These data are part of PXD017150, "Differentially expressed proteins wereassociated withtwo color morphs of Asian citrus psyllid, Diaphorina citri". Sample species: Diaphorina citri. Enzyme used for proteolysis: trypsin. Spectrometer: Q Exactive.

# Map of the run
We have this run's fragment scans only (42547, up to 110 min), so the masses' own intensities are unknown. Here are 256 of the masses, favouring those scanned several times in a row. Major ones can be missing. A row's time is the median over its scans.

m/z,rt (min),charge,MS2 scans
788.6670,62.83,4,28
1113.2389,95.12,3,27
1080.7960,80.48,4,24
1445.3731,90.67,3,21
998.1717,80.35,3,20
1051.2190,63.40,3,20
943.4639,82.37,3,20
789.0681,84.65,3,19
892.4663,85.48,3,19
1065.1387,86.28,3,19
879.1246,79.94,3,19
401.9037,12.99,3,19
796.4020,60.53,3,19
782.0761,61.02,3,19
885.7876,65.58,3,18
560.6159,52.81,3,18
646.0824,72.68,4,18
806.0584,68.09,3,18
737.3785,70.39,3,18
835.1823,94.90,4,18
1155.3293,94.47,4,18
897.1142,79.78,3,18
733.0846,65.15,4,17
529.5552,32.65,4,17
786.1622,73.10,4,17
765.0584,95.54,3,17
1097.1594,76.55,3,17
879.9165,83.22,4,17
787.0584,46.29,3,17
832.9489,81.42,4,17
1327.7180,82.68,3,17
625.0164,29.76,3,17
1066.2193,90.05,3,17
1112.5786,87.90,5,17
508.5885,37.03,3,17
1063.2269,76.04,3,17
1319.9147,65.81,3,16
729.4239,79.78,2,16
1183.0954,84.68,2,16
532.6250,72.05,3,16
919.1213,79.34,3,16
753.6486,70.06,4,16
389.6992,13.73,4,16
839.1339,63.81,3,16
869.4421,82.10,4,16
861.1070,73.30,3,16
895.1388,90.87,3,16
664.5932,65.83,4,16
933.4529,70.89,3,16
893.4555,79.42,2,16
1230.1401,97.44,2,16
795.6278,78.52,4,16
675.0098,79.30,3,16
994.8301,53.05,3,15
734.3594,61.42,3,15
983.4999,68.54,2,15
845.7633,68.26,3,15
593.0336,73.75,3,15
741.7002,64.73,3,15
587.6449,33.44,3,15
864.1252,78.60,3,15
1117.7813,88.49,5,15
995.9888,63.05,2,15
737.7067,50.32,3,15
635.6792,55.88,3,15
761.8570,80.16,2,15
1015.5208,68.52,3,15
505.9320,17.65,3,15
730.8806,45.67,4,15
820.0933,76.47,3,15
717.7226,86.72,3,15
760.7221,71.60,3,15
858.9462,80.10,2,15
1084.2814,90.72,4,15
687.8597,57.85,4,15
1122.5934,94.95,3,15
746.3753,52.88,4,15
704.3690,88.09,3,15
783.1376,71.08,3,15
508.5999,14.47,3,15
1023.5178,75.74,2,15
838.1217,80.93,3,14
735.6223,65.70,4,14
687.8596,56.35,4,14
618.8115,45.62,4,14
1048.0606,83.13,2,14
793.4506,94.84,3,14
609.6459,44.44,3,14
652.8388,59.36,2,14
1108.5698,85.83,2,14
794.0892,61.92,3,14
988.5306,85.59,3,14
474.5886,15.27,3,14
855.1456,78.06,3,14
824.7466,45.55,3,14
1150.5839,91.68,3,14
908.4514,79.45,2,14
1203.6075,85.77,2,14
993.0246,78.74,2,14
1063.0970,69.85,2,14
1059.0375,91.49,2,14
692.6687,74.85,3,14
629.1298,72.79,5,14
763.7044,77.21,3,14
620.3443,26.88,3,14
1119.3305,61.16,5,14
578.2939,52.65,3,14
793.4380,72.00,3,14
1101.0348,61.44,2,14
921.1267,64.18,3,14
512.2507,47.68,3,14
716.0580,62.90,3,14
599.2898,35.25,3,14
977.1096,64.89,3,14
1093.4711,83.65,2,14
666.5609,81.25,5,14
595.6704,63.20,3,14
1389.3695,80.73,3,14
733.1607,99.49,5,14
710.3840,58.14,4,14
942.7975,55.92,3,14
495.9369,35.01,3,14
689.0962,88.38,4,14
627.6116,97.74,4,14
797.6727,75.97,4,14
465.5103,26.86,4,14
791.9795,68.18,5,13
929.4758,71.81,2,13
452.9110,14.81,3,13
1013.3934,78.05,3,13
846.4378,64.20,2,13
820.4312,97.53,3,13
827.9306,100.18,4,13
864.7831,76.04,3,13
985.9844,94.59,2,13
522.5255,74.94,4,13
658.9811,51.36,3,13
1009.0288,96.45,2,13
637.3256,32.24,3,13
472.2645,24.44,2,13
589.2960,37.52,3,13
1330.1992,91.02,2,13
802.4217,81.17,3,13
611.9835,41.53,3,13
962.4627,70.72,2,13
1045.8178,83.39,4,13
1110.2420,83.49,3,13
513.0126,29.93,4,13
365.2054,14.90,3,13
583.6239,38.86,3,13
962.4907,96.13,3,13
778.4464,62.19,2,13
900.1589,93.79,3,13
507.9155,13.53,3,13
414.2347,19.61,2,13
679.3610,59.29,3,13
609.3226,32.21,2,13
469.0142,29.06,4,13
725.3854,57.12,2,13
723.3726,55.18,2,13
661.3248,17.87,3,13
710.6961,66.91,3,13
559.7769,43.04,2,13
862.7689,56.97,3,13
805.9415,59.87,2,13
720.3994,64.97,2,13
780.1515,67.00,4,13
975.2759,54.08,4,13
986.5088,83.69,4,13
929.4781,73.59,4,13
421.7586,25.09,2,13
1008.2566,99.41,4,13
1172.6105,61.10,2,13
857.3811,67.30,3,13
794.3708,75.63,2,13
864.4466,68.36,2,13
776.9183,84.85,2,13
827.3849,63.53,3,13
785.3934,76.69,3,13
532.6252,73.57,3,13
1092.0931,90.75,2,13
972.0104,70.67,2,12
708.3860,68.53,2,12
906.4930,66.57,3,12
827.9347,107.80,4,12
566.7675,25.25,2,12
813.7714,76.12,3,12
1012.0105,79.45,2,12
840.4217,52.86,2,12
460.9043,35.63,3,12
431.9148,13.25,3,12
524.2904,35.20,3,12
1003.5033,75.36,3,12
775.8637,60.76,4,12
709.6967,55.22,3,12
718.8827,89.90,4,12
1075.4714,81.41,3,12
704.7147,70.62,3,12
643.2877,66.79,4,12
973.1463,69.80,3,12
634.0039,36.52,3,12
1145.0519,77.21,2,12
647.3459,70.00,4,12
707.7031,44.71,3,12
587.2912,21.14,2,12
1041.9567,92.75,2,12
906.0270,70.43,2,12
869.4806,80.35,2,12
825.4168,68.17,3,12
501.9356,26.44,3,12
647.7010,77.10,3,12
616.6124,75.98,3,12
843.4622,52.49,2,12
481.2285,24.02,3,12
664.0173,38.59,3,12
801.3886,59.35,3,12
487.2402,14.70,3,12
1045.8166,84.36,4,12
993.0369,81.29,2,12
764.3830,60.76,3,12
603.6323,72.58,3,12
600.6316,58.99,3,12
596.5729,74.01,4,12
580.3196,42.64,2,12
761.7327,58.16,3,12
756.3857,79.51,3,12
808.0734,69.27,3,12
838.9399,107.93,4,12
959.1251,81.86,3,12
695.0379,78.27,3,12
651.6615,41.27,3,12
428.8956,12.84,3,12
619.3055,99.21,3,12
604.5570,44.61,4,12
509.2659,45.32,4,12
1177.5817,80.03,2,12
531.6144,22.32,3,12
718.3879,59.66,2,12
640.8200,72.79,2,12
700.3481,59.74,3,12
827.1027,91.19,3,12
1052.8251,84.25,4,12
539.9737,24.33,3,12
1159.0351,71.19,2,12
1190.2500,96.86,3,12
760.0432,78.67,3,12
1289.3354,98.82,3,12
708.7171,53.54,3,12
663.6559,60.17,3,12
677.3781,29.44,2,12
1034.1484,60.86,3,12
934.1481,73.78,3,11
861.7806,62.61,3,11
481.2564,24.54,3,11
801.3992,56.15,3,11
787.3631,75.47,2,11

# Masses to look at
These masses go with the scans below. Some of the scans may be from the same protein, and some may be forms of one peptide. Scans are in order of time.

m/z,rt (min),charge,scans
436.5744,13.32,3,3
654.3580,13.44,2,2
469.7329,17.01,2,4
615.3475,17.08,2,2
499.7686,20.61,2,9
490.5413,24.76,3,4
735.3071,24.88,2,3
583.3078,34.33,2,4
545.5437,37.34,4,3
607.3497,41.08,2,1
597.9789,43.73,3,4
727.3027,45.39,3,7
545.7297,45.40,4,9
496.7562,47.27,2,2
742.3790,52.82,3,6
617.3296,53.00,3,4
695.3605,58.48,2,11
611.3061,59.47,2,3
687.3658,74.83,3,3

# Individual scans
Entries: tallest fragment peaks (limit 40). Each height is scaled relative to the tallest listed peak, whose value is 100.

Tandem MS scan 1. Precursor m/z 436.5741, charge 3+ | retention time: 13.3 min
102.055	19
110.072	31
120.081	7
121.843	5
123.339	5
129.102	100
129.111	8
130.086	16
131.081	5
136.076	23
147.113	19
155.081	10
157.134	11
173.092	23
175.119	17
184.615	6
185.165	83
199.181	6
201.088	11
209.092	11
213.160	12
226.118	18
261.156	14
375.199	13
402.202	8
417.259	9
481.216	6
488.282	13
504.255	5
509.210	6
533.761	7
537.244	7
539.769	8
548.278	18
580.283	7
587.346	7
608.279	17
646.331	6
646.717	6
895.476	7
First choice: VIAEGNHVINNK
Estimated probability: 0.99
Peak labels:
102.055	19 imm(E)
110.072	31 imm(H)
120.081	7 n/a
121.843	5 n/a
123.339	5 n/a
129.102	100 y1-H2O
129.111	8 n/a
130.086	16 y1-NH3
131.081	5 y2^2
136.076	23 n/a
147.113	19 y1
155.081	10 n/a
157.134	11 n/a
173.092	23 int AE-CO
175.119	17 n/a
184.615	6 n/a
185.165	83 a2
199.181	6 n/a
201.088	11 int AE
209.092	11 n/a
213.160	12 b2
226.118	18 n/a
261.156	14 y2
375.199	13 y3
402.202	8 b8-NH3^2
417.259	9 n/a
481.216	6 n/a
488.282	13 y4
504.255	5 y9-NH3^2
509.210	6 n/a
533.761	7 n/a
537.244	7 n/a
539.769	8 y10-NH3^2
548.278	18 y10^2
580.283	7 n/a
587.346	7 y5
608.279	17 n/a
646.331	6 n/a
646.717	6 n/a
895.476	7 y8

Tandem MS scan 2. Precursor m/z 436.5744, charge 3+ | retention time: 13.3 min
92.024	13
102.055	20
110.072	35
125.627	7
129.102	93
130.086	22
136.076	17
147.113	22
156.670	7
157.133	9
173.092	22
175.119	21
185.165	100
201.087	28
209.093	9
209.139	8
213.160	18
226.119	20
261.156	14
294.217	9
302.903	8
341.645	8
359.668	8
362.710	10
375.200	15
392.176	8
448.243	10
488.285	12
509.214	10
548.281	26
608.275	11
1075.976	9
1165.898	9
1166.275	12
Same precursor as scan 1 and at about the same time. Shared peaks include that scan's b2, y1, y2, y3, y4 and y10^2.
First choice: VIAEGNHVINNK
Estimated probability: 0.99
Peak labels:
92.024	13 n/a
102.055	20 imm(E)
110.072	35 imm(H)
125.627	7 n/a
129.102	93 y1-H2O
130.086	22 y1-NH3
136.076	17 n/a
147.113	22 y1
156.670	7 n/a
157.133	9 n/a
173.092	22 int AE-CO
175.119	21 n/a
185.165	100 a2
201.087	28 int AE
209.093	9 n/a
209.139	8 n/a
213.160	18 b2
226.119	20 n/a
261.156	14 y2
294.217	9 n/a
302.903	8 n/a
341.645	8 n/a
359.668	8 n/a
362.710	10 y6^2
375.200	15 y3
392.176	8 n/a
448.243	10 y8^2
488.285	12 y4
509.214	10 n/a
548.281	26 y10^2
608.275	11 n/a
1075.976	9 n/a
1165.898	9 n/a
1166.275	12 n/a

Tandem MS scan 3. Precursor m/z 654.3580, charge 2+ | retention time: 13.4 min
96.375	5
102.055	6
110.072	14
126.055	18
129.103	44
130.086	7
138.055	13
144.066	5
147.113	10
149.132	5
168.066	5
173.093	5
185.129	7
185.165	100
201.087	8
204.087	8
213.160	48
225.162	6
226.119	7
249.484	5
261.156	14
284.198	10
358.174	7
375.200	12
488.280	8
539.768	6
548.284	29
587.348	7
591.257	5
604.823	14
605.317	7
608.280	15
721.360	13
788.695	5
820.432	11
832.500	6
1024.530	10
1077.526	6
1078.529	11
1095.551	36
Same neutral mass as scan 2, in a different charge state and at about the same time. Shared peaks include that scan's b2, y1, y2, y3, y4 and y10^2.
First choice: VIAEGNHVINNK
Estimated probability: 0.99
Peak labels:
96.375	5 n/a
102.055	6 imm(E)
110.072	14 imm(H)
126.055	18 n/a
129.103	44 y1-H2O
130.086	7 y1-NH3
138.055	13 n/a
144.066	5 n/a
147.113	10 y1
149.132	5 n/a
168.066	5 n/a
173.093	5 int AE-CO
185.129	7 int IA
185.165	100 a2
201.087	8 int AE
204.087	8 n/a
213.160	48 b2
225.162	6 n/a
226.119	7 n/a
249.484	5 n/a
261.156	14 y2
284.198	10 b3
358.174	7 y3-NH3
375.200	12 y3
488.280	8 y4
539.768	6 y10-NH3^2
548.284	29 y10^2
587.348	7 y5
591.257	5 n/a
604.823	14 y11^2
605.317	7 n/a
608.280	15 n/a
721.360	13 b7
788.695	5 n/a
820.432	11 b8
832.500	6 n/a
1024.530	10 y9
1077.526	6 y10-H2O
1078.529	11 y10-NH3
1095.551	36 y10

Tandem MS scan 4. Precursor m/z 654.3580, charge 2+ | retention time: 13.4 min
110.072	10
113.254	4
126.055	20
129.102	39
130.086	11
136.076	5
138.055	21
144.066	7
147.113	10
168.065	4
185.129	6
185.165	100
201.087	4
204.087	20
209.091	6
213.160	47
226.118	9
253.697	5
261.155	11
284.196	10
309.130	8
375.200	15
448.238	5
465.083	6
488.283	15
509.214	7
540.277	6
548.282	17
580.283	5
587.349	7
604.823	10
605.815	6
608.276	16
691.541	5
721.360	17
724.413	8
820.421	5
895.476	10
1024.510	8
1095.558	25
Same precursor as scan 3 and at about the same time. The peaks in common include scan 3's y2, y3, y4, y5, y9, y10, y10^2 and y11^2.
First choice: VIAEGNHVINNK
Estimated probability: 0.99
Peak labels:
110.072	10 imm(H)
113.254	4 n/a
126.055	20 n/a
129.102	39 y1-H2O
130.086	11 y1-NH3
136.076	5 n/a
138.055	21 n/a
144.066	7 n/a
147.113	10 y1
168.065	4 n/a
185.129	6 int IA
185.165	100 a2
201.087	4 int AE
204.087	20 n/a
209.091	6 n/a
213.160	47 b2
226.118	9 n/a
253.697	5 n/a
261.155	11 y2
284.196	10 b3
309.130	8 int GNH
375.200	15 y3
448.238	5 y8^2
465.083	6 n/a
488.283	15 y4
509.214	7 n/a
540.277	6 n/a
548.282	17 y10^2
580.283	5 n/a
587.349	7 y5
604.823	10 y11^2
605.815	6 n/a
608.276	16 n/a
691.541	5 n/a
721.360	17 b7
724.413	8 y6
820.421	5 b8
895.476	10 y8
1024.510	8 y9
1095.558	25 y10

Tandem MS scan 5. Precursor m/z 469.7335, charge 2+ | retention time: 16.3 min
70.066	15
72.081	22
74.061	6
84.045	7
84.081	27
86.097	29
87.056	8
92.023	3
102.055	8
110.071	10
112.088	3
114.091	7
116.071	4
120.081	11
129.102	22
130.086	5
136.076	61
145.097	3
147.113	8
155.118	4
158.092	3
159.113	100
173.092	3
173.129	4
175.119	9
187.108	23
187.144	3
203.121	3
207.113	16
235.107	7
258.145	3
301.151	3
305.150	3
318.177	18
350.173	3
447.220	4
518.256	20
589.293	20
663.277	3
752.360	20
First choice: SVYAAEE[Methyl]R
Estimated probability: 0.90
Peak labels:
70.066	15 n/a
72.081	22 imm(V)
74.061	6 n/a
84.045	7 imm(E-H2O)
84.081	27 n/a
86.097	29 n/a
87.056	8 n/a
92.023	3 n/a
102.055	8 imm(E)
110.071	10 n/a
112.088	3 imm(R-NH3)
114.091	7 n/a
116.071	4 n/a
120.081	11 n/a
129.102	22 n/a
130.086	5 n/a
136.076	61 imm(Y)
145.097	3 n/a
147.113	8 n/a
155.118	4 n/a
158.092	3 y1-NH3
159.113	100 a2
173.092	3 n/a
173.129	4 n/a
175.119	9 y1
187.108	23 b2
187.144	3 n/a
203.121	3 n/a
207.113	16 int YA-CO
235.107	7 int YA
258.145	3 n/a
301.151	3 y2-NH3
305.150	3 n/a
318.177	18 y2
350.173	3 b3
447.220	4 y3
518.256	20 y4
589.293	20 y5
663.277	3 n/a
752.360	20 y6

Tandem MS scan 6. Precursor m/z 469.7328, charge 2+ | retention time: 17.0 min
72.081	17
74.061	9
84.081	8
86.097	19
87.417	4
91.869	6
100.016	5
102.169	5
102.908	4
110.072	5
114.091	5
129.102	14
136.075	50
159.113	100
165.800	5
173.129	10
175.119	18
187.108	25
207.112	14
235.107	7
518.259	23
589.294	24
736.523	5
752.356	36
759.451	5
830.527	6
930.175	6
First choice: SVYAAE[Methyl]ER
Estimated probability: 0.45
Close rivals: SVYAAEE[Methyl]R (0.45)
These differ only in where the modification sits.
Peak labels, assuming the first:
72.081	17 imm(V)
74.061	9 n/a
84.081	8 n/a
86.097	19 n/a
87.417	4 n/a
91.869	6 n/a
100.016	5 n/a
102.169	5 n/a
102.908	4 n/a
110.072	5 n/a
114.091	5 n/a
129.102	14 n/a
136.075	50 imm(Y)
159.113	100 a2
165.800	5 n/a
173.129	10 n/a
175.119	18 y1
187.108	25 b2
207.112	14 int YA-CO
235.107	7 int YA
518.259	23 y4
589.294	24 y5
736.523	5 n/a
752.356	36 y6
759.451	5 n/a
830.527	6 n/a
930.175	6 n/a

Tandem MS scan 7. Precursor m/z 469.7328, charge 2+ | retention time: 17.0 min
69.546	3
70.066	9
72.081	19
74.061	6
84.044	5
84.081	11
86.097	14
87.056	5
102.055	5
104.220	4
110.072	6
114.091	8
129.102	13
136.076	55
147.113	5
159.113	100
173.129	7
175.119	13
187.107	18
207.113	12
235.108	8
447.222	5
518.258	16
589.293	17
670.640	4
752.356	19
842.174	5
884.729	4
First choice: SVYAAE[Methyl]ER
Estimated probability: 0.45
Close rivals: SVYAAEE[Methyl]R (0.45)
These differ only in where the modification sits.
Peak labels, assuming the first:
69.546	3 n/a
70.066	9 n/a
72.081	19 imm(V)
74.061	6 n/a
84.044	5 imm(E-H2O)
84.081	11 n/a
86.097	14 n/a
87.056	5 n/a
102.055	5 imm(E)
104.220	4 n/a
110.072	6 n/a
114.091	8 n/a
129.102	13 n/a
136.076	55 imm(Y)
147.113	5 n/a
159.113	100 a2
173.129	7 n/a
175.119	13 y1
187.107	18 b2
207.113	12 int YA-CO
235.108	8 int YA
447.222	5 y3
518.258	16 y4
589.293	17 y5
670.640	4 n/a
752.356	19 y6
842.174	5 n/a
884.729	4 n/a

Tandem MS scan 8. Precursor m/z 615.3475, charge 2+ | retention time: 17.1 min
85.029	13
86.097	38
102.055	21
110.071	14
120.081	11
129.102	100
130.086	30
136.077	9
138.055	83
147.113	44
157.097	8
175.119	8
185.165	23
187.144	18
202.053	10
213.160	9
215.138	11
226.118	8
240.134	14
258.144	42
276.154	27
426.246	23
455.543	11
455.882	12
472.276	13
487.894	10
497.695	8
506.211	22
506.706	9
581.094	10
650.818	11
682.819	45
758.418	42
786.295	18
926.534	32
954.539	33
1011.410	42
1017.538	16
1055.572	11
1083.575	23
First choice: no reliable match

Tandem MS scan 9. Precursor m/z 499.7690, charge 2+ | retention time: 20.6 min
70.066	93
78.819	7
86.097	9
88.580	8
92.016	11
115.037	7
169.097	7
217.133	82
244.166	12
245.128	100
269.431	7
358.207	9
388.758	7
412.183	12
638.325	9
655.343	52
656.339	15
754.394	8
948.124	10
First choice: PFVPAENPK
Estimated probability: 0.99
Peak labels:
70.066	93 imm(P)
78.819	7 n/a
86.097	9 n/a
88.580	8 n/a
92.016	11 n/a
115.037	7 n/a
169.097	7 int PA
217.133	82 a2
244.166	12 y2
245.128	100 b2
269.431	7 n/a
358.207	9 y3
388.758	7 n/a
412.183	12 int PAEN
638.325	9 y6-NH3
655.343	52 y6
656.339	15 n/a
754.394	8 n/a
948.124	10 n/a

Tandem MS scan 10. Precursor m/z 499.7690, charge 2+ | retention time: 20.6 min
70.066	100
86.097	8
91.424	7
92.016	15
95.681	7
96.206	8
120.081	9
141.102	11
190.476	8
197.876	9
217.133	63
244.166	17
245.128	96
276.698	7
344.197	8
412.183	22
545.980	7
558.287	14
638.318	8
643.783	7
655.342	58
The same precursor as scan 9 and at about the same time. Shared peaks include scan 9's b2, y2 and y6.
First choice: PFVPAENPK
Estimated probability: 0.99
Peak labels:
70.066	100 imm(P)
86.097	8 n/a
91.424	7 n/a
92.016	15 n/a
95.681	7 n/a
96.206	8 n/a
120.081	9 imm(F)
141.102	11 n/a
190.476	8 n/a
197.876	9 n/a
217.133	63 a2
244.166	17 y2
245.128	96 b2
276.698	7 n/a
344.197	8 b3
412.183	22 int PAEN
545.980	7 n/a
558.287	14 y5
638.318	8 y6-NH3
643.783	7 n/a
655.342	58 y6

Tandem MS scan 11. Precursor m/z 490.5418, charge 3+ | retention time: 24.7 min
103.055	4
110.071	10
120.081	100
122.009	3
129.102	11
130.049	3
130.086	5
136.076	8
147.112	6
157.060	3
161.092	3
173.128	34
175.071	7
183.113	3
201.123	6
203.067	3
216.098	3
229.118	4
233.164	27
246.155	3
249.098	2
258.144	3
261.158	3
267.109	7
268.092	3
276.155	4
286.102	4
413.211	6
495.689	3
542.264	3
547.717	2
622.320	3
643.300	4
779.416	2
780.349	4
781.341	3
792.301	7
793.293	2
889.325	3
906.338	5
First choice: FLDSTNC[Methylthio]TEHEK
Estimated probability: 0.99
Peak labels:
103.055	4 n/a
110.071	10 imm(H)
120.081	100 imm(F)
122.009	3 n/a
129.102	11 y1-H2O
130.049	3 n/a
130.086	5 y1-NH3
136.076	8 n/a
147.112	6 y1
157.060	3 n/a
161.092	3 n/a
173.128	34 n/a
175.071	7 int DS-CO
183.113	3 n/a
201.123	6 int LD-CO
203.067	3 int DS
216.098	3 int TN
229.118	4 int LD
233.164	27 a2
246.155	3 n/a
249.098	2 int EH-H2O
258.144	3 y2-H2O
261.158	3 b2
267.109	7 int EH
268.092	3 n/a
276.155	4 y2
286.102	4 n/a
413.211	6 y3
495.689	3 y8-NH3^2
542.264	3 y4
547.717	2 y9^2
622.320	3 n/a
643.300	4 y5
779.416	2 n/a
780.349	4 n/a
781.341	3 n/a
792.301	7 y6
793.293	2 n/a
889.325	3 y7-NH3
906.338	5 y7

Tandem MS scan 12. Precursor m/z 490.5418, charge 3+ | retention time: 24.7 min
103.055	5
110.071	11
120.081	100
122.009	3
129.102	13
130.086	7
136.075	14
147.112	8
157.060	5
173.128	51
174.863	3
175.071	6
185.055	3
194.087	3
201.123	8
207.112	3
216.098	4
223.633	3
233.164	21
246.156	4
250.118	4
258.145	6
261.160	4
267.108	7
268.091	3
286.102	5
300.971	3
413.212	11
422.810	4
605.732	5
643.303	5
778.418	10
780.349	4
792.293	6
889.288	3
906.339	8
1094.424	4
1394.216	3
The same precursor as scan 11 and at about the same time. The peaks in common include scan 11's b2, y1, y3, y5, y6 and y7.
First choice: FLDSTNC[Methylthio]TEHEK
Estimated probability: 0.99
Peak labels:
103.055	5 n/a
110.071	11 imm(H)
120.081	100 imm(F)
122.009	3 n/a
129.102	13 y1-H2O
130.086	7 y1-NH3
136.075	14 n/a
147.112	8 y1
157.060	5 n/a
173.128	51 n/a
174.863	3 n/a
175.071	6 n/a
185.055	3 n/a
194.087	3 n/a
201.123	8 n/a
207.112	3 y3^2
216.098	4 int TN
223.633	3 n/a
233.164	21 a2
246.156	4 n/a
250.118	4 n/a
258.145	6 y2-H2O
261.160	4 b2
267.108	7 int EH
268.091	3 n/a
286.102	5 n/a
300.971	3 n/a
413.212	11 y3
422.810	4 n/a
605.732	5 n/a
643.303	5 y5
778.418	10 n/a
780.349	4 n/a
792.293	6 y6
889.288	3 n/a
906.339	8 y7
1094.424	4 y9
1394.216	3 n/a

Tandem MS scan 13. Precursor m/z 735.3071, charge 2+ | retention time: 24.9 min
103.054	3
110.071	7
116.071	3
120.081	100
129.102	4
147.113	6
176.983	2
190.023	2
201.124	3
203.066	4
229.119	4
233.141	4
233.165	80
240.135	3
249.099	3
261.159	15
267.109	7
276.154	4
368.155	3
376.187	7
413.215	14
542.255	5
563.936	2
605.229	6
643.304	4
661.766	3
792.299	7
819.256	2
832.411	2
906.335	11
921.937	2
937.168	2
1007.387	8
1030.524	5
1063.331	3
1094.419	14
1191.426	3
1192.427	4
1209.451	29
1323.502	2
The same neutral mass as scan 11, at another charge and at about the same time. The peaks in common include that scan's b2, y1, y2, y3, y4, y5, y6 and y7.
First choice: FLDSTNC[Methylthio]TEHEK
Estimated probability: 0.99
Peak labels:
103.054	3 n/a
110.071	7 imm(H)
116.071	3 n/a
120.081	100 imm(F)
129.102	4 y1-H2O
147.113	6 y1
176.983	2 n/a
190.023	2 n/a
201.124	3 int LD-CO
203.066	4 int DS
229.119	4 int LD
233.141	4 n/a
233.165	80 a2
240.135	3 n/a
249.099	3 int EH-H2O
261.159	15 b2
267.109	7 int EH
276.154	4 y2
368.155	3 int TEH
376.187	7 b3
413.215	14 y3
542.255	5 y4
563.936	2 n/a
605.229	6 y10^2
643.304	4 y5
661.766	3 y11^2
792.299	7 y6
819.256	2 n/a
832.411	2 n/a
906.335	11 y7
921.937	2 n/a
937.168	2 n/a
1007.387	8 y8
1030.524	5 n/a
1063.331	3 n/a
1094.419	14 y9
1191.426	3 y10-H2O
1192.427	4 y10-NH3
1209.451	29 y10
1323.502	2 b11

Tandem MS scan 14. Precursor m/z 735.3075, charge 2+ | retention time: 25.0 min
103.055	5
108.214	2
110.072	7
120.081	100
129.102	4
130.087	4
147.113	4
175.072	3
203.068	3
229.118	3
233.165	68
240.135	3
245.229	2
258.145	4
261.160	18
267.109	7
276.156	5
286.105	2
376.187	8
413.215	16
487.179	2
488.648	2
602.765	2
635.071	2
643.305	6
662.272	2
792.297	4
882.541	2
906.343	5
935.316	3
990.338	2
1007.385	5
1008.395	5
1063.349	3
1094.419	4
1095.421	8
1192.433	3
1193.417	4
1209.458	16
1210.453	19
The same precursor as scan 13 and at about the same time. Shared peaks include that scan's y2, y3, y5, y6, y7, y8, y9 and y10.
First choice: FLDSTNC[Methylthio]TEHEK
Estimated probability: 0.99
Peak labels:
103.055	5 n/a
108.214	2 n/a
110.072	7 imm(H)
120.081	100 imm(F)
129.102	4 y1-H2O
130.087	4 y1-NH3
147.113	4 y1
175.072	3 int DS-CO
203.068	3 int DS
229.118	3 int LD
233.165	68 a2
240.135	3 n/a
245.229	2 n/a
258.145	4 y2-H2O
261.160	18 b2
267.109	7 int EH
276.156	5 y2
286.105	2 n/a
376.187	8 b3
413.215	16 y3
487.179	2 n/a
488.648	2 n/a
602.765	2 n/a
635.071	2 n/a
643.305	6 y5
662.272	2 n/a
792.297	4 y6
882.541	2 n/a
906.343	5 y7
935.316	3 n/a
990.338	2 n/a
1007.385	5 y8
1008.395	5 y8 13C
1063.349	3 n/a
1094.419	4 y9
1095.421	8 n/a
1192.433	3 y10-NH3
1193.417	4 n/a
1209.458	16 y10
1210.453	19 y10 13C

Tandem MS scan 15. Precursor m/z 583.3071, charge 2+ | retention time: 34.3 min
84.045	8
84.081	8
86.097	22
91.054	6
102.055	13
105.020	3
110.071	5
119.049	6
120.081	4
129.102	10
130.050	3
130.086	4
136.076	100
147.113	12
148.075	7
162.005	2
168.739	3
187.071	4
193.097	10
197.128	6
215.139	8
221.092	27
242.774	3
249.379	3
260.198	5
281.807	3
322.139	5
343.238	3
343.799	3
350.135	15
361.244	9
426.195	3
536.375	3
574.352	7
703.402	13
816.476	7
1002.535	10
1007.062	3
First choice: YGEIENVTLK
Estimated probability: 0.99
Peak labels:
84.045	8 imm(E-H2O)
84.081	8 imm(K-NH3)
86.097	22 imm(L/I)
91.054	6 n/a
102.055	13 imm(E)
105.020	3 n/a
110.071	5 n/a
119.049	6 n/a
120.081	4 n/a
129.102	10 y1-H2O
130.050	3 n/a
130.086	4 y1-NH3
136.076	100 imm(Y)
147.113	12 y1
148.075	7 n/a
162.005	2 n/a
168.739	3 n/a
187.071	4 int GE
193.097	10 a2
197.128	6 int TL-H2O
215.139	8 int TL
221.092	27 b2
242.774	3 n/a
249.379	3 n/a
260.198	5 y2
281.807	3 n/a
322.139	5 a3
343.238	3 y3-H2O
343.799	3 n/a
350.135	15 b3
361.244	9 y3
426.195	3 n/a
536.375	3 n/a
574.352	7 y5
703.402	13 y6
816.476	7 y7
1002.535	10 y9
1007.062	3 n/a

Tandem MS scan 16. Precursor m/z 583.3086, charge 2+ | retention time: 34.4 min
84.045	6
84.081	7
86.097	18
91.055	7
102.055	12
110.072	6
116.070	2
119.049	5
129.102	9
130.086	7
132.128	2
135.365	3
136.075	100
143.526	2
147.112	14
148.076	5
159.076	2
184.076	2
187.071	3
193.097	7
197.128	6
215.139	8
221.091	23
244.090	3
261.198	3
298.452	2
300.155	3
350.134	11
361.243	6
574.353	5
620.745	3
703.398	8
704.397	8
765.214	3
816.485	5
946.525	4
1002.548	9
The same precursor as scan 15 and at about the same time. The peaks in common include that scan's b2, b3, y1, y3, y5, y6, y7 and y9.
First choice: YGEIENVTLK
Estimated probability: 0.99
Peak labels:
84.045	6 imm(E-H2O)
84.081	7 imm(K-NH3)
86.097	18 imm(L/I)
91.055	7 n/a
102.055	12 imm(E)
110.072	6 n/a
116.070	2 n/a
119.049	5 n/a
129.102	9 y1-H2O
130.086	7 y1-NH3
132.128	2 n/a
135.365	3 n/a
136.075	100 imm(Y)
143.526	2 n/a
147.112	14 y1
148.076	5 n/a
159.076	2 int GE-CO
184.076	2 n/a
187.071	3 int GE
193.097	7 a2
197.128	6 int TL-H2O
215.139	8 int TL
221.091	23 b2
244.090	3 n/a
261.198	3 n/a
298.452	2 n/a
300.155	3 int GEI
350.134	11 b3
361.243	6 y3
574.353	5 y5
620.745	3 n/a
703.398	8 y6
704.397	8 n/a
765.214	3 n/a
816.485	5 y7
946.525	4 n/a
1002.548	9 y9

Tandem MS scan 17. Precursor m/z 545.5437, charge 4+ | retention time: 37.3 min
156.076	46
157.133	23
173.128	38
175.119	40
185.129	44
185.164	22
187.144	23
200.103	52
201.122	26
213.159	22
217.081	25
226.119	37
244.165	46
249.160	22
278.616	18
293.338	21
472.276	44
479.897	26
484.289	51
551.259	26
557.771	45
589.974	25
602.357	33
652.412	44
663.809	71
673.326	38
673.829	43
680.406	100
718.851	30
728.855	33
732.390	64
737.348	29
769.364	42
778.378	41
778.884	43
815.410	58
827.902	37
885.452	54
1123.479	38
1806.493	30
First choice: unassigned

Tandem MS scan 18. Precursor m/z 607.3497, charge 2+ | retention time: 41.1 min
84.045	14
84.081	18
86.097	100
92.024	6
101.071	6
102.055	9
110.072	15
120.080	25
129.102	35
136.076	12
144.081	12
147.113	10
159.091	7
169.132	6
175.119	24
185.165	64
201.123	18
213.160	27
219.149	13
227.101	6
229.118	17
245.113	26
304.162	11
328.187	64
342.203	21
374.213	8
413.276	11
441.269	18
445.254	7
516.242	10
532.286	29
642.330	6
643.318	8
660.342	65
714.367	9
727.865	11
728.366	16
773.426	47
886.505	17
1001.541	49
First choice: VLDLIQSAAQR
Estimated probability: 0.99
Peak labels:
84.045	14 imm(Q-NH3)
84.081	18 n/a
86.097	100 imm(L/I)
92.024	6 n/a
101.071	6 imm(Q)
102.055	9 n/a
110.072	15 n/a
120.080	25 n/a
129.102	35 n/a
136.076	12 n/a
144.081	12 n/a
147.113	10 n/a
159.091	7 n/a
169.132	6 n/a
175.119	24 y1
185.165	64 a2
201.123	18 int LD-CO
213.160	27 b2
219.149	13 n/a
227.101	6 n/a
229.118	17 int LD
245.113	26 n/a
304.162	11 n/a
328.187	64 b3
342.203	21 int LDL
374.213	8 y3
413.276	11 a4
441.269	18 b4
445.254	7 y4
516.242	10 n/a
532.286	29 y5
642.330	6 y6-H2O
643.318	8 y6-NH3
660.342	65 y6
714.367	9 n/a
727.865	11 n/a
728.366	16 n/a
773.426	47 y7
886.505	17 y8
1001.541	49 y9

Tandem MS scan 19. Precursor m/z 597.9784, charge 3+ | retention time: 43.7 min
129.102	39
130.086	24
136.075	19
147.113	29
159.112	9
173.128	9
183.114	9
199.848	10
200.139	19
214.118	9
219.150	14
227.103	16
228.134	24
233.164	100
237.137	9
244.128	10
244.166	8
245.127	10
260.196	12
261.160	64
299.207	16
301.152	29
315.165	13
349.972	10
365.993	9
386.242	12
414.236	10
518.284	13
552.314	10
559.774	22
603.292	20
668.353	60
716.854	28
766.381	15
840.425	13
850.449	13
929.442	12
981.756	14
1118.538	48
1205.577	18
First choice: IFVGGLSPEMKDEEIK
Estimated probability: 0.90
Peak labels:
129.102	39 y1-H2O
130.086	24 y1-NH3
136.075	19 n/a
147.113	29 y1
159.112	9 n/a
173.128	9 n/a
183.114	9 n/a
199.848	10 n/a
200.139	19 n/a
214.118	9 int VGG
219.150	14 n/a
227.103	16 int PE
228.134	24 int GGL
233.164	100 a2
237.137	9 n/a
244.128	10 int KD
244.166	8 n/a
245.127	10 n/a
260.196	12 y2
261.160	64 b2
299.207	16 n/a
301.152	29 n/a
315.165	13 int GGLS
349.972	10 n/a
365.993	9 n/a
386.242	12 n/a
414.236	10 n/a
518.284	13 y4
552.314	10 n/a
559.774	22 y9^2
603.292	20 y10^2
668.353	60 n/a
716.854	28 y13^2
766.381	15 y14^2
840.425	13 n/a
850.449	13 n/a
929.442	12 n/a
981.756	14 n/a
1118.538	48 y9
1205.577	18 y10

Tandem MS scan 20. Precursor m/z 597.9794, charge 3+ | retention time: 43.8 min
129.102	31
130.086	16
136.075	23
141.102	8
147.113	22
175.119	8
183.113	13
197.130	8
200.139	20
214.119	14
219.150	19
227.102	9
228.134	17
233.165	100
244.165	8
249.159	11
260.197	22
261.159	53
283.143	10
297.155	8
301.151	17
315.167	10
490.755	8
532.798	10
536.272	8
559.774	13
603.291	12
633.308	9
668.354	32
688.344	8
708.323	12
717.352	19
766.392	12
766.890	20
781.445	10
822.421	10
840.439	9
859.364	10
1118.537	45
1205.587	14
Same precursor as scan 19 and at about the same time. The peaks in common include scan 19's b2, y1, y2, y9, y9^2, y10, y10^2 and y14^2.
First choice: IFVGGLSPEMKDEEIK
Estimated probability: 0.90
Peak labels:
129.102	31 y1-H2O
130.086	16 y1-NH3
136.075	23 n/a
141.102	8 n/a
147.113	22 y1
175.119	8 n/a
183.113	13 n/a
197.130	8 n/a
200.139	20 n/a
214.119	14 int VGG
219.150	19 n/a
227.102	9 int PE
228.134	17 int GGL
233.165	100 a2
244.165	8 n/a
249.159	11 n/a
260.197	22 y2
261.159	53 b2
283.143	10 n/a
297.155	8 n/a
301.151	17 n/a
315.167	10 int GGLS
490.755	8 n/a
532.798	10 n/a
536.272	8 n/a
559.774	13 y9^2
603.291	12 y10^2
633.308	9 y5
668.354	32 n/a
688.344	8 y12^2
708.323	12 n/a
717.352	19 n/a
766.392	12 y14^2
766.890	20 y14^2 13C
781.445	10 n/a
822.421	10 n/a
840.439	9 n/a
859.364	10 n/a
1118.537	45 y9
1205.587	14 y10

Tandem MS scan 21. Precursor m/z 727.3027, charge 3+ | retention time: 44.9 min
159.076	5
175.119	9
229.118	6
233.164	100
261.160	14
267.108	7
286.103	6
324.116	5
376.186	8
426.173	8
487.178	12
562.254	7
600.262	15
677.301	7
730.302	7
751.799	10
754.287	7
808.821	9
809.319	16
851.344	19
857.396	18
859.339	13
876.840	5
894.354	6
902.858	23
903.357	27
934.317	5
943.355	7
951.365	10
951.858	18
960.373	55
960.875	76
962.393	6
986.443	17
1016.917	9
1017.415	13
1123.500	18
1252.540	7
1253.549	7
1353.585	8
Compared with scan 11, the neutral mass is about 710.28 Da heavier. The peaks in common include that scan's b2. Moved by the same mass: scan 11's y1 to 857.396 (y6 here), y2 to 986.443 (y7 here), y3 to 1123.500 (y8 here), y4 to 1252.540 (y9 here), y5 to 1353.585 (y10 here).
First choice: FLDSTNC[Methylthio]TEHEKELYC[Methylthio]R
Estimated probability: 0.99
Peak labels:
159.076	5 n/a
175.119	9 y1
229.118	6 int LD
233.164	100 a2
261.160	14 b2
267.108	7 int EH
286.103	6 n/a
324.116	5 y2
376.186	8 b3
426.173	8 n/a
487.178	12 y3
562.254	7 y8^2
600.262	15 y4
677.301	7 y10^2
730.302	7 n/a
751.799	10 y11^2
754.287	7 n/a
808.821	9 y12^2
809.319	16 y12^2 13C
851.344	19 n/a
857.396	18 y6
859.339	13 y13^2
876.840	5 n/a
894.354	6 n/a
902.858	23 y14^2
903.357	27 y14^2 13C
934.317	5 n/a
943.355	7 n/a
951.365	10 y15-H2O^2
951.858	18 y15-NH3^2
960.373	55 y15^2
960.875	76 y15^2 13C
962.393	6 n/a
986.443	17 y7
1016.917	9 y16^2
1017.415	13 y16^2 13C
1123.500	18 y8
1252.540	7 y9
1253.549	7 y9 13C
1353.585	8 y10

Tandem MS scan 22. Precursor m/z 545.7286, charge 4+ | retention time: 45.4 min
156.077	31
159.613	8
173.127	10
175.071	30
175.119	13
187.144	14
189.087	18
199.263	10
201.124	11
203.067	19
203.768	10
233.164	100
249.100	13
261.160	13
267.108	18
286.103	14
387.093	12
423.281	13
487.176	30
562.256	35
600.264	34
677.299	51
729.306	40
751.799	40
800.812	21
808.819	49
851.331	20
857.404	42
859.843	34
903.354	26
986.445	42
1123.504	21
The same neutral mass as scan 21, at another charge and at about the same time. Shared peaks include scan 21's y4, y6, y7, y8, y8^2, y10^2, y11^2 and y12^2.
First choice: FLDSTNC[Methylthio]TEHEKELYC[Methylthio]R
Estimated probability: 0.99
Peak labels:
156.077	31 n/a
159.613	8 n/a
173.127	10 n/a
175.071	30 int DS-CO
175.119	13 y1
187.144	14 n/a
189.087	18 int ST
199.263	10 n/a
201.124	11 n/a
203.067	19 int DS
203.768	10 n/a
233.164	100 a2
249.100	13 int EH-H2O
261.160	13 b2
267.108	18 int EH
286.103	14 n/a
387.093	12 n/a
423.281	13 n/a
487.176	30 y3
562.256	35 y8^2
600.264	34 y4
677.299	51 y10^2
729.306	40 y5
751.799	40 y11^2
800.812	21 n/a
808.819	49 y12^2
851.331	20 n/a
857.404	42 y6
859.843	34 n/a
903.354	26 n/a
986.445	42 y7
1123.504	21 y8

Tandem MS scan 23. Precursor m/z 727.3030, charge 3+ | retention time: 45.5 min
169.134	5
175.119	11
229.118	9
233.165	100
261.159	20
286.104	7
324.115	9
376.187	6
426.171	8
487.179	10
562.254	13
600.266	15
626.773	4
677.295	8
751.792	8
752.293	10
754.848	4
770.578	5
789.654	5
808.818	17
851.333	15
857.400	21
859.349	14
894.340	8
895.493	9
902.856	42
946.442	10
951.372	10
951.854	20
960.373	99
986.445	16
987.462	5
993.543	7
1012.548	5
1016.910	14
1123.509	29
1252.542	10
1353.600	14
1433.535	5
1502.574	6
The same precursor as scan 21. Recurring here: scan 21's y10, y10^2, y11^2, y12^2, y13^2, y14^2, y15^2 and y16^2.
First choice: FLDSTNC[Methylthio]TEHEKELYC[Methylthio]R
Estimated probability: 0.99
Peak labels:
169.134	5 n/a
175.119	11 y1
229.118	9 int LD
233.165	100 a2
261.159	20 b2
286.104	7 n/a
324.115	9 y2
376.187	6 b3
426.171	8 n/a
487.179	10 y3
562.254	13 y8^2
600.266	15 y4
626.773	4 y9^2
677.295	8 y10^2
751.792	8 y11^2
752.293	10 y11^2 13C
754.848	4 n/a
770.578	5 n/a
789.654	5 n/a
808.818	17 y12^2
851.333	15 n/a
857.400	21 y6
859.349	14 y13^2
894.340	8 y14-NH3^2
895.493	9 n/a
902.856	42 y14^2
946.442	10 n/a
951.372	10 y15-H2O^2
951.854	20 y15-NH3^2
960.373	99 y15^2
986.445	16 y7
987.462	5 n/a
993.543	7 n/a
1012.548	5 n/a
1016.910	14 y16^2
1123.509	29 y8
1252.542	10 y9
1353.600	14 y10
1433.535	5 n/a
1502.574	6 y11

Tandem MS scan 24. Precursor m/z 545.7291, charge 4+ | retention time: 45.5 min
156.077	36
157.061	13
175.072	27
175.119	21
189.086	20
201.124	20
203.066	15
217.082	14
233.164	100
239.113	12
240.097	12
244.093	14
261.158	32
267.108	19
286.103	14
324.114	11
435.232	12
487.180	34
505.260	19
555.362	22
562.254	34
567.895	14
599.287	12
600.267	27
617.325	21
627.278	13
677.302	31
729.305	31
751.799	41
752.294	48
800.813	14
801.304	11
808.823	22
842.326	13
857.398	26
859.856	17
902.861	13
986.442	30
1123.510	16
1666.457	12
Same neutral mass as scan 23, at another charge and at about the same time. Shared peaks include that scan's y6, y7, y8, y8^2, y10^2, y11^2, y12^2 and y14^2.
First choice: FLDSTNC[Methylthio]TEHEKELYC[Methylthio]R
Estimated probability: 0.99
Peak labels:
156.077	36 n/a
157.061	13 n/a
175.072	27 int DS-CO
175.119	21 y1
189.086	20 int ST
201.124	20 n/a
203.066	15 int DS
217.082	14 n/a
233.164	100 a2
239.113	12 int EH-CO
240.097	12 n/a
244.093	14 y3^2
261.158	32 b2
267.108	19 int EH
286.103	14 n/a
324.114	11 y2
435.232	12 n/a
487.180	34 y3
505.260	19 n/a
555.362	22 n/a
562.254	34 y8^2
567.895	14 n/a
599.287	12 n/a
600.267	27 y4
617.325	21 n/a
627.278	13 n/a
677.302	31 y10^2
729.305	31 y5
751.799	41 y11^2
752.294	48 y11^2 13C
800.813	14 n/a
801.304	11 n/a
808.823	22 y12^2
842.326	13 n/a
857.398	26 y6
859.856	17 n/a
902.861	13 y14^2
986.442	30 y7
1123.510	16 y8
1666.457	12 n/a

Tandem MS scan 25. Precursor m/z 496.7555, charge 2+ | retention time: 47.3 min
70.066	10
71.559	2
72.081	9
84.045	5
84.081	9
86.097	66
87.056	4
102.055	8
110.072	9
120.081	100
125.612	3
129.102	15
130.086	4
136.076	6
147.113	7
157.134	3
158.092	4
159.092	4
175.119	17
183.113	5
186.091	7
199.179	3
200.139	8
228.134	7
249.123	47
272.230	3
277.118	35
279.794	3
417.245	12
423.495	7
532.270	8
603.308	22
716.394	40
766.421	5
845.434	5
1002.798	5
First choice: no peptide assigned

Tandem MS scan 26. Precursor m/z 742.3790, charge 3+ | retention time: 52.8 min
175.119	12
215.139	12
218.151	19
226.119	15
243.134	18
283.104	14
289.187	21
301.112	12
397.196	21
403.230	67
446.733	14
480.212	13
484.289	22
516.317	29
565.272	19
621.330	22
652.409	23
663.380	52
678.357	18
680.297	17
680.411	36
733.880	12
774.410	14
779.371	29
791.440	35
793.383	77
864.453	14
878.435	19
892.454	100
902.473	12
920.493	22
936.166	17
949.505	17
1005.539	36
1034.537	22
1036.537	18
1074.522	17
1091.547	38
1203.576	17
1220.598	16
First choice: LGE[Methyl]HNIDVLEGNEQFINAAK
Estimated probability: 0.85
Peak labels:
175.119	12 n/a
215.139	12 int LE-CO
218.151	19 y2
226.119	15 b4^2
243.134	18 int LE
283.104	14 int EGN-H2O
289.187	21 y3
301.112	12 int EGN
397.196	21 b7^2
403.230	67 y4
446.733	14 b8^2
480.212	13 n/a
484.289	22 n/a
516.317	29 y5
565.272	19 b5
621.330	22 n/a
652.409	23 n/a
663.380	52 y6
678.357	18 b6
680.297	17 n/a
680.411	36 n/a
733.880	12 n/a
774.410	14 y7-NH3
779.371	29 n/a
791.440	35 y7
793.383	77 b7
864.453	14 a8
878.435	19 n/a
892.454	100 b8
902.473	12 y8-H2O
920.493	22 y8
936.166	17 n/a
949.505	17 n/a
1005.539	36 b9
1034.537	22 y9
1036.537	18 n/a
1074.522	17 y10-NH3
1091.547	38 y10
1203.576	17 y11-NH3
1220.598	16 y11

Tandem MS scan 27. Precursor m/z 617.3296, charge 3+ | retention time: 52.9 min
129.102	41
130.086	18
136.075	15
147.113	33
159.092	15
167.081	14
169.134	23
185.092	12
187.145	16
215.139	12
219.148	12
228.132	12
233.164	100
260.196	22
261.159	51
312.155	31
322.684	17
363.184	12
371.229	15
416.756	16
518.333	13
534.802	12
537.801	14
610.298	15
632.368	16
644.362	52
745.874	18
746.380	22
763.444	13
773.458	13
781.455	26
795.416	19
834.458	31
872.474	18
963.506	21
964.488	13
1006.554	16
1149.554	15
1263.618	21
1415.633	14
First choice: LFVGGLNWETTDKELK
Estimated probability: 0.99
Peak labels:
129.102	41 y1-H2O
130.086	18 y1-NH3
136.075	15 n/a
147.113	33 y1
159.092	15 imm(W)
167.081	14 n/a
169.134	23 n/a
185.092	12 n/a
187.145	16 n/a
215.139	12 n/a
219.148	12 n/a
228.132	12 int LN
233.164	100 a2
260.196	22 y2
261.159	51 b2
312.155	31 n/a
322.684	17 n/a
363.184	12 n/a
371.229	15 y3-H2O
416.756	16 n/a
518.333	13 n/a
534.802	12 n/a
537.801	14 n/a
610.298	15 n/a
632.368	16 y5
644.362	52 n/a
745.874	18 y13^2
746.380	22 y13^2 13C
763.444	13 n/a
773.458	13 n/a
781.455	26 n/a
795.416	19 y14^2
834.458	31 y7
872.474	18 n/a
963.506	21 y8
964.488	13 n/a
1006.554	16 n/a
1149.554	15 n/a
1263.618	21 y10
1415.633	14 n/a

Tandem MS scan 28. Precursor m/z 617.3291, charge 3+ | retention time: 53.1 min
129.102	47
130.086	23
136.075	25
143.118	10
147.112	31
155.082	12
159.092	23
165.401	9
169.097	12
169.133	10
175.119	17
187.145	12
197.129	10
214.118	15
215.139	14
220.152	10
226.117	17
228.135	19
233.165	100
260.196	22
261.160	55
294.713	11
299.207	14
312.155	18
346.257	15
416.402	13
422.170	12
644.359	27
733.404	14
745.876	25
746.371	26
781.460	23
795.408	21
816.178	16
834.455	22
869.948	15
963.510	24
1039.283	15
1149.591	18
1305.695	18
Same precursor as scan 27 and at about the same time. The peaks in common include that scan's b2, y1, y2, y7, y13^2 and y14^2.
First choice: LFVGGLNWETTDKELK
Estimated probability: 0.99
Peak labels:
129.102	47 y1-H2O
130.086	23 y1-NH3
136.075	25 n/a
143.118	10 n/a
147.112	31 y1
155.082	12 n/a
159.092	23 imm(W)
165.401	9 n/a
169.097	12 n/a
169.133	10 n/a
175.119	17 n/a
187.145	12 n/a
197.129	10 n/a
214.118	15 int VGG
215.139	14 n/a
220.152	10 n/a
226.117	17 n/a
228.135	19 int LN
233.165	100 a2
260.196	22 y2
261.160	55 b2
294.713	11 n/a
299.207	14 n/a
312.155	18 n/a
346.257	15 n/a
416.402	13 n/a
422.170	12 n/a
644.359	27 n/a
733.404	14 y6
745.876	25 y13^2
746.371	26 n/a
781.460	23 n/a
795.408	21 y14^2
816.178	16 n/a
834.455	22 y7
869.948	15 n/a
963.510	24 n/a
1039.283	15 n/a
1149.591	18 n/a
1305.695	18 n/a

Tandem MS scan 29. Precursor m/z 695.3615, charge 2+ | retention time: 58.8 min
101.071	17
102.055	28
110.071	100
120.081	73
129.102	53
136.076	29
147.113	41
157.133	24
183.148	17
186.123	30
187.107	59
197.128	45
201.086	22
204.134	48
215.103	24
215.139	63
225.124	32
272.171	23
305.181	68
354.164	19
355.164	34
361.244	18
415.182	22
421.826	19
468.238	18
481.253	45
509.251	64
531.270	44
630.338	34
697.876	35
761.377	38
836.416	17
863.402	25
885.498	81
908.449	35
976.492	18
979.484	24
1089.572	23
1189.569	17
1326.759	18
First choice: no peptide assigned

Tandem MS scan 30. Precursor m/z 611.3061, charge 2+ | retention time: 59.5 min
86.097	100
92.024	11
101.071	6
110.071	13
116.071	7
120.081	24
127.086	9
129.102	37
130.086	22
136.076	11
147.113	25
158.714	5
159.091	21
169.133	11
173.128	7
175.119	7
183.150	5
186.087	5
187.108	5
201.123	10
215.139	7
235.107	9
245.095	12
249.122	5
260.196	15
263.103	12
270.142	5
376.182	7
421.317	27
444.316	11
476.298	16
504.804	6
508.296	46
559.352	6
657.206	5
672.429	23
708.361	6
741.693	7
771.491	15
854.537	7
First choice: unassigned

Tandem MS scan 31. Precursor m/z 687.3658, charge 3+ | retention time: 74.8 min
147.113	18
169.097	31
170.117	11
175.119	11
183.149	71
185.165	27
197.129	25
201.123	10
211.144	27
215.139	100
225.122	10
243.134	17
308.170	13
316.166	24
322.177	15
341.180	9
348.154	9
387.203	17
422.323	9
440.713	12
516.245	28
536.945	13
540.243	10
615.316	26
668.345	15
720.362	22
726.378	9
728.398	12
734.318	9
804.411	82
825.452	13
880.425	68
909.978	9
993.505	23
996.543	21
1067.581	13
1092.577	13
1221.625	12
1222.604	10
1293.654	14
First choice: EIPLPAFAEVLPDKFMDK
Estimated probability: 0.99
Peak labels:
147.113	18 y1
169.097	31 int PA
170.117	11 n/a
175.119	11 n/a
183.149	71 int IP-CO
185.165	27 n/a
197.129	25 n/a
201.123	10 n/a
211.144	27 int IP
215.139	100 a2
225.122	10 b2-H2O
243.134	17 b2
308.170	13 n/a
316.166	24 int PAF
322.177	15 b3-H2O
341.180	9 int PDK
348.154	9 int FAE
387.203	17 int PAFA
422.323	9 n/a
440.713	12 y7^2
516.245	28 int PAFAE
536.945	13 n/a
540.243	10 y4
615.316	26 int PAFAEV
668.345	15 y5
720.362	22 y12^2
726.378	9 n/a
728.398	12 n/a
734.318	9 int PDKFMD
804.411	82 y14^2
825.452	13 b15-H2O^2
880.425	68 y7
909.978	9 n/a
993.505	23 y8
996.543	21 n/a
1067.581	13 b10
1092.577	13 y9
1221.625	12 y10
1222.604	10 n/a
1293.654	14 n/a

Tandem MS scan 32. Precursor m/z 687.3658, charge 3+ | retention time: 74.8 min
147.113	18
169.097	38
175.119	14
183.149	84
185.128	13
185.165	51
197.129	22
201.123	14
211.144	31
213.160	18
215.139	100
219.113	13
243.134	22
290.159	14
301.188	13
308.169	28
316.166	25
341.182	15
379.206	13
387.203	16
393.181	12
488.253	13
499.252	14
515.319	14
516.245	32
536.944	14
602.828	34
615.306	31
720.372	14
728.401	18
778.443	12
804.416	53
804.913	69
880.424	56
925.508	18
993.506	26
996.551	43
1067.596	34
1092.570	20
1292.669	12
Same precursor as scan 31 and at about the same time. The peaks in common include that scan's b2, b10, y1, y7, y8, y9, y12^2 and y14^2.
First choice: EIPLPAFAEVLPDKFMDK
Estimated probability: 0.99
Peak labels:
147.113	18 y1
169.097	38 n/a
175.119	14 n/a
183.149	84 n/a
185.128	13 n/a
185.165	51 n/a
197.129	22 n/a
201.123	14 n/a
211.144	31 n/a
213.160	18 n/a
215.139	100 a2
219.113	13 n/a
243.134	22 b2
290.159	14 n/a
301.188	13 n/a
308.169	28 n/a
316.166	25 int PAF
341.182	15 int PDK
379.206	13 n/a
387.203	16 int PAFA
393.181	12 y3
488.253	13 y8-H2O^2
499.252	14 n/a
515.319	14 n/a
516.245	32 int PAFAE
536.944	14 n/a
602.828	34 n/a
615.306	31 n/a
720.372	14 y12^2
728.401	18 n/a
778.443	12 n/a
804.416	53 y14^2
804.913	69 y14^2 13C
880.424	56 y7
925.508	18 n/a
993.506	26 y8
996.551	43 n/a
1067.596	34 b10
1092.570	20 y9
1292.669	12 y11

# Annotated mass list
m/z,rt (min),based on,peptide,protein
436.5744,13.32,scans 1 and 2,VIAEGNHVINNK,RNA-binding protein squid isoform X1 (A0A1S3CY67)
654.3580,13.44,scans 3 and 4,VIAEGNHVINNK,RNA-binding protein squid isoform X1 (A0A1S3CY67)
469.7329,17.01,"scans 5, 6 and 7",SVYAAEE[Methyl]R,Muscle LIM protein 1 (A0A3Q0IQ10)
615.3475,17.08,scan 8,unknown,-
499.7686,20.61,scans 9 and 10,PFVPAENPK,Muscle LIM protein 1 (A0A3Q0IQ10)
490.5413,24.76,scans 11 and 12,FLDSTNC[Methylthio]TEHEK,Muscle LIM protein 1 (A0A3Q0IQ10)
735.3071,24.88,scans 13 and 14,FLDSTNC[Methylthio]TEHEK,Muscle LIM protein 1 (A0A3Q0IQ10)
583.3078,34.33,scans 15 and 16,YGEIENVTLK,RNA-binding protein squid isoform X1 (A0A1S3CY67)
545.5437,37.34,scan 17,unknown,-
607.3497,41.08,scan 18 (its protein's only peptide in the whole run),VLDLIQSAAQR,Protein ref(2)P isoform X2 (A0A1S4EHI5) (rests on one peptide)
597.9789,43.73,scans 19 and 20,IFVGGLSPEMKDEEIK,RNA-binding protein squid isoform X1 (A0A1S3CY67)
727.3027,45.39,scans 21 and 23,FLDSTNC[Methylthio]TEHEKELYC[Methylthio]R,Muscle LIM protein 1 (A0A3Q0IQ10)
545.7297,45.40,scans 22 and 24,FLDSTNC[Methylthio]TEHEKELYC[Methylthio]R,Muscle LIM protein 1 (A0A3Q0IQ10)
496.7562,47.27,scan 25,unknown,-
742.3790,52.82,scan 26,LGE[Methyl]HNIDVLEGNEQFINAAK,"Trypsin (P00761) of Sus scrofa, a contaminant"
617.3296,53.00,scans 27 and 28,LFVGGLNWETTDKELK,RNA-binding protein squid isoform X1 (A0A1S3CY67)
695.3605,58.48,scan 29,unknown,-
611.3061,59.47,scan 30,unknown,-
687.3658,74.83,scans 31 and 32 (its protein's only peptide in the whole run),EIPLPAFAEVLPDKFMDK,Phenoloxidase 1-like (A0A3Q0ISK4) (rests on one peptide)

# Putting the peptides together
- Scans 1, 2, 3, 4, 15, 16, 19, 20, 27 and 28: 4 peptides of RNA-binding protein squid isoform X1 (LOC103507559, A0A1S3CY67). These scans cover residues 33-48, 54-63, 88-99 and 113-128 of its 304 residues.
- Scans 5, 6, 7, 9, 10, 11, 12, 13, 14, 21, 22, 23 and 24: 4 peptides of Muscle LIM protein 1 (LOC103505787, A0A3Q0IQ10). These scans cover residues 2-10, 17-24 and 44-60 of its 90 residues.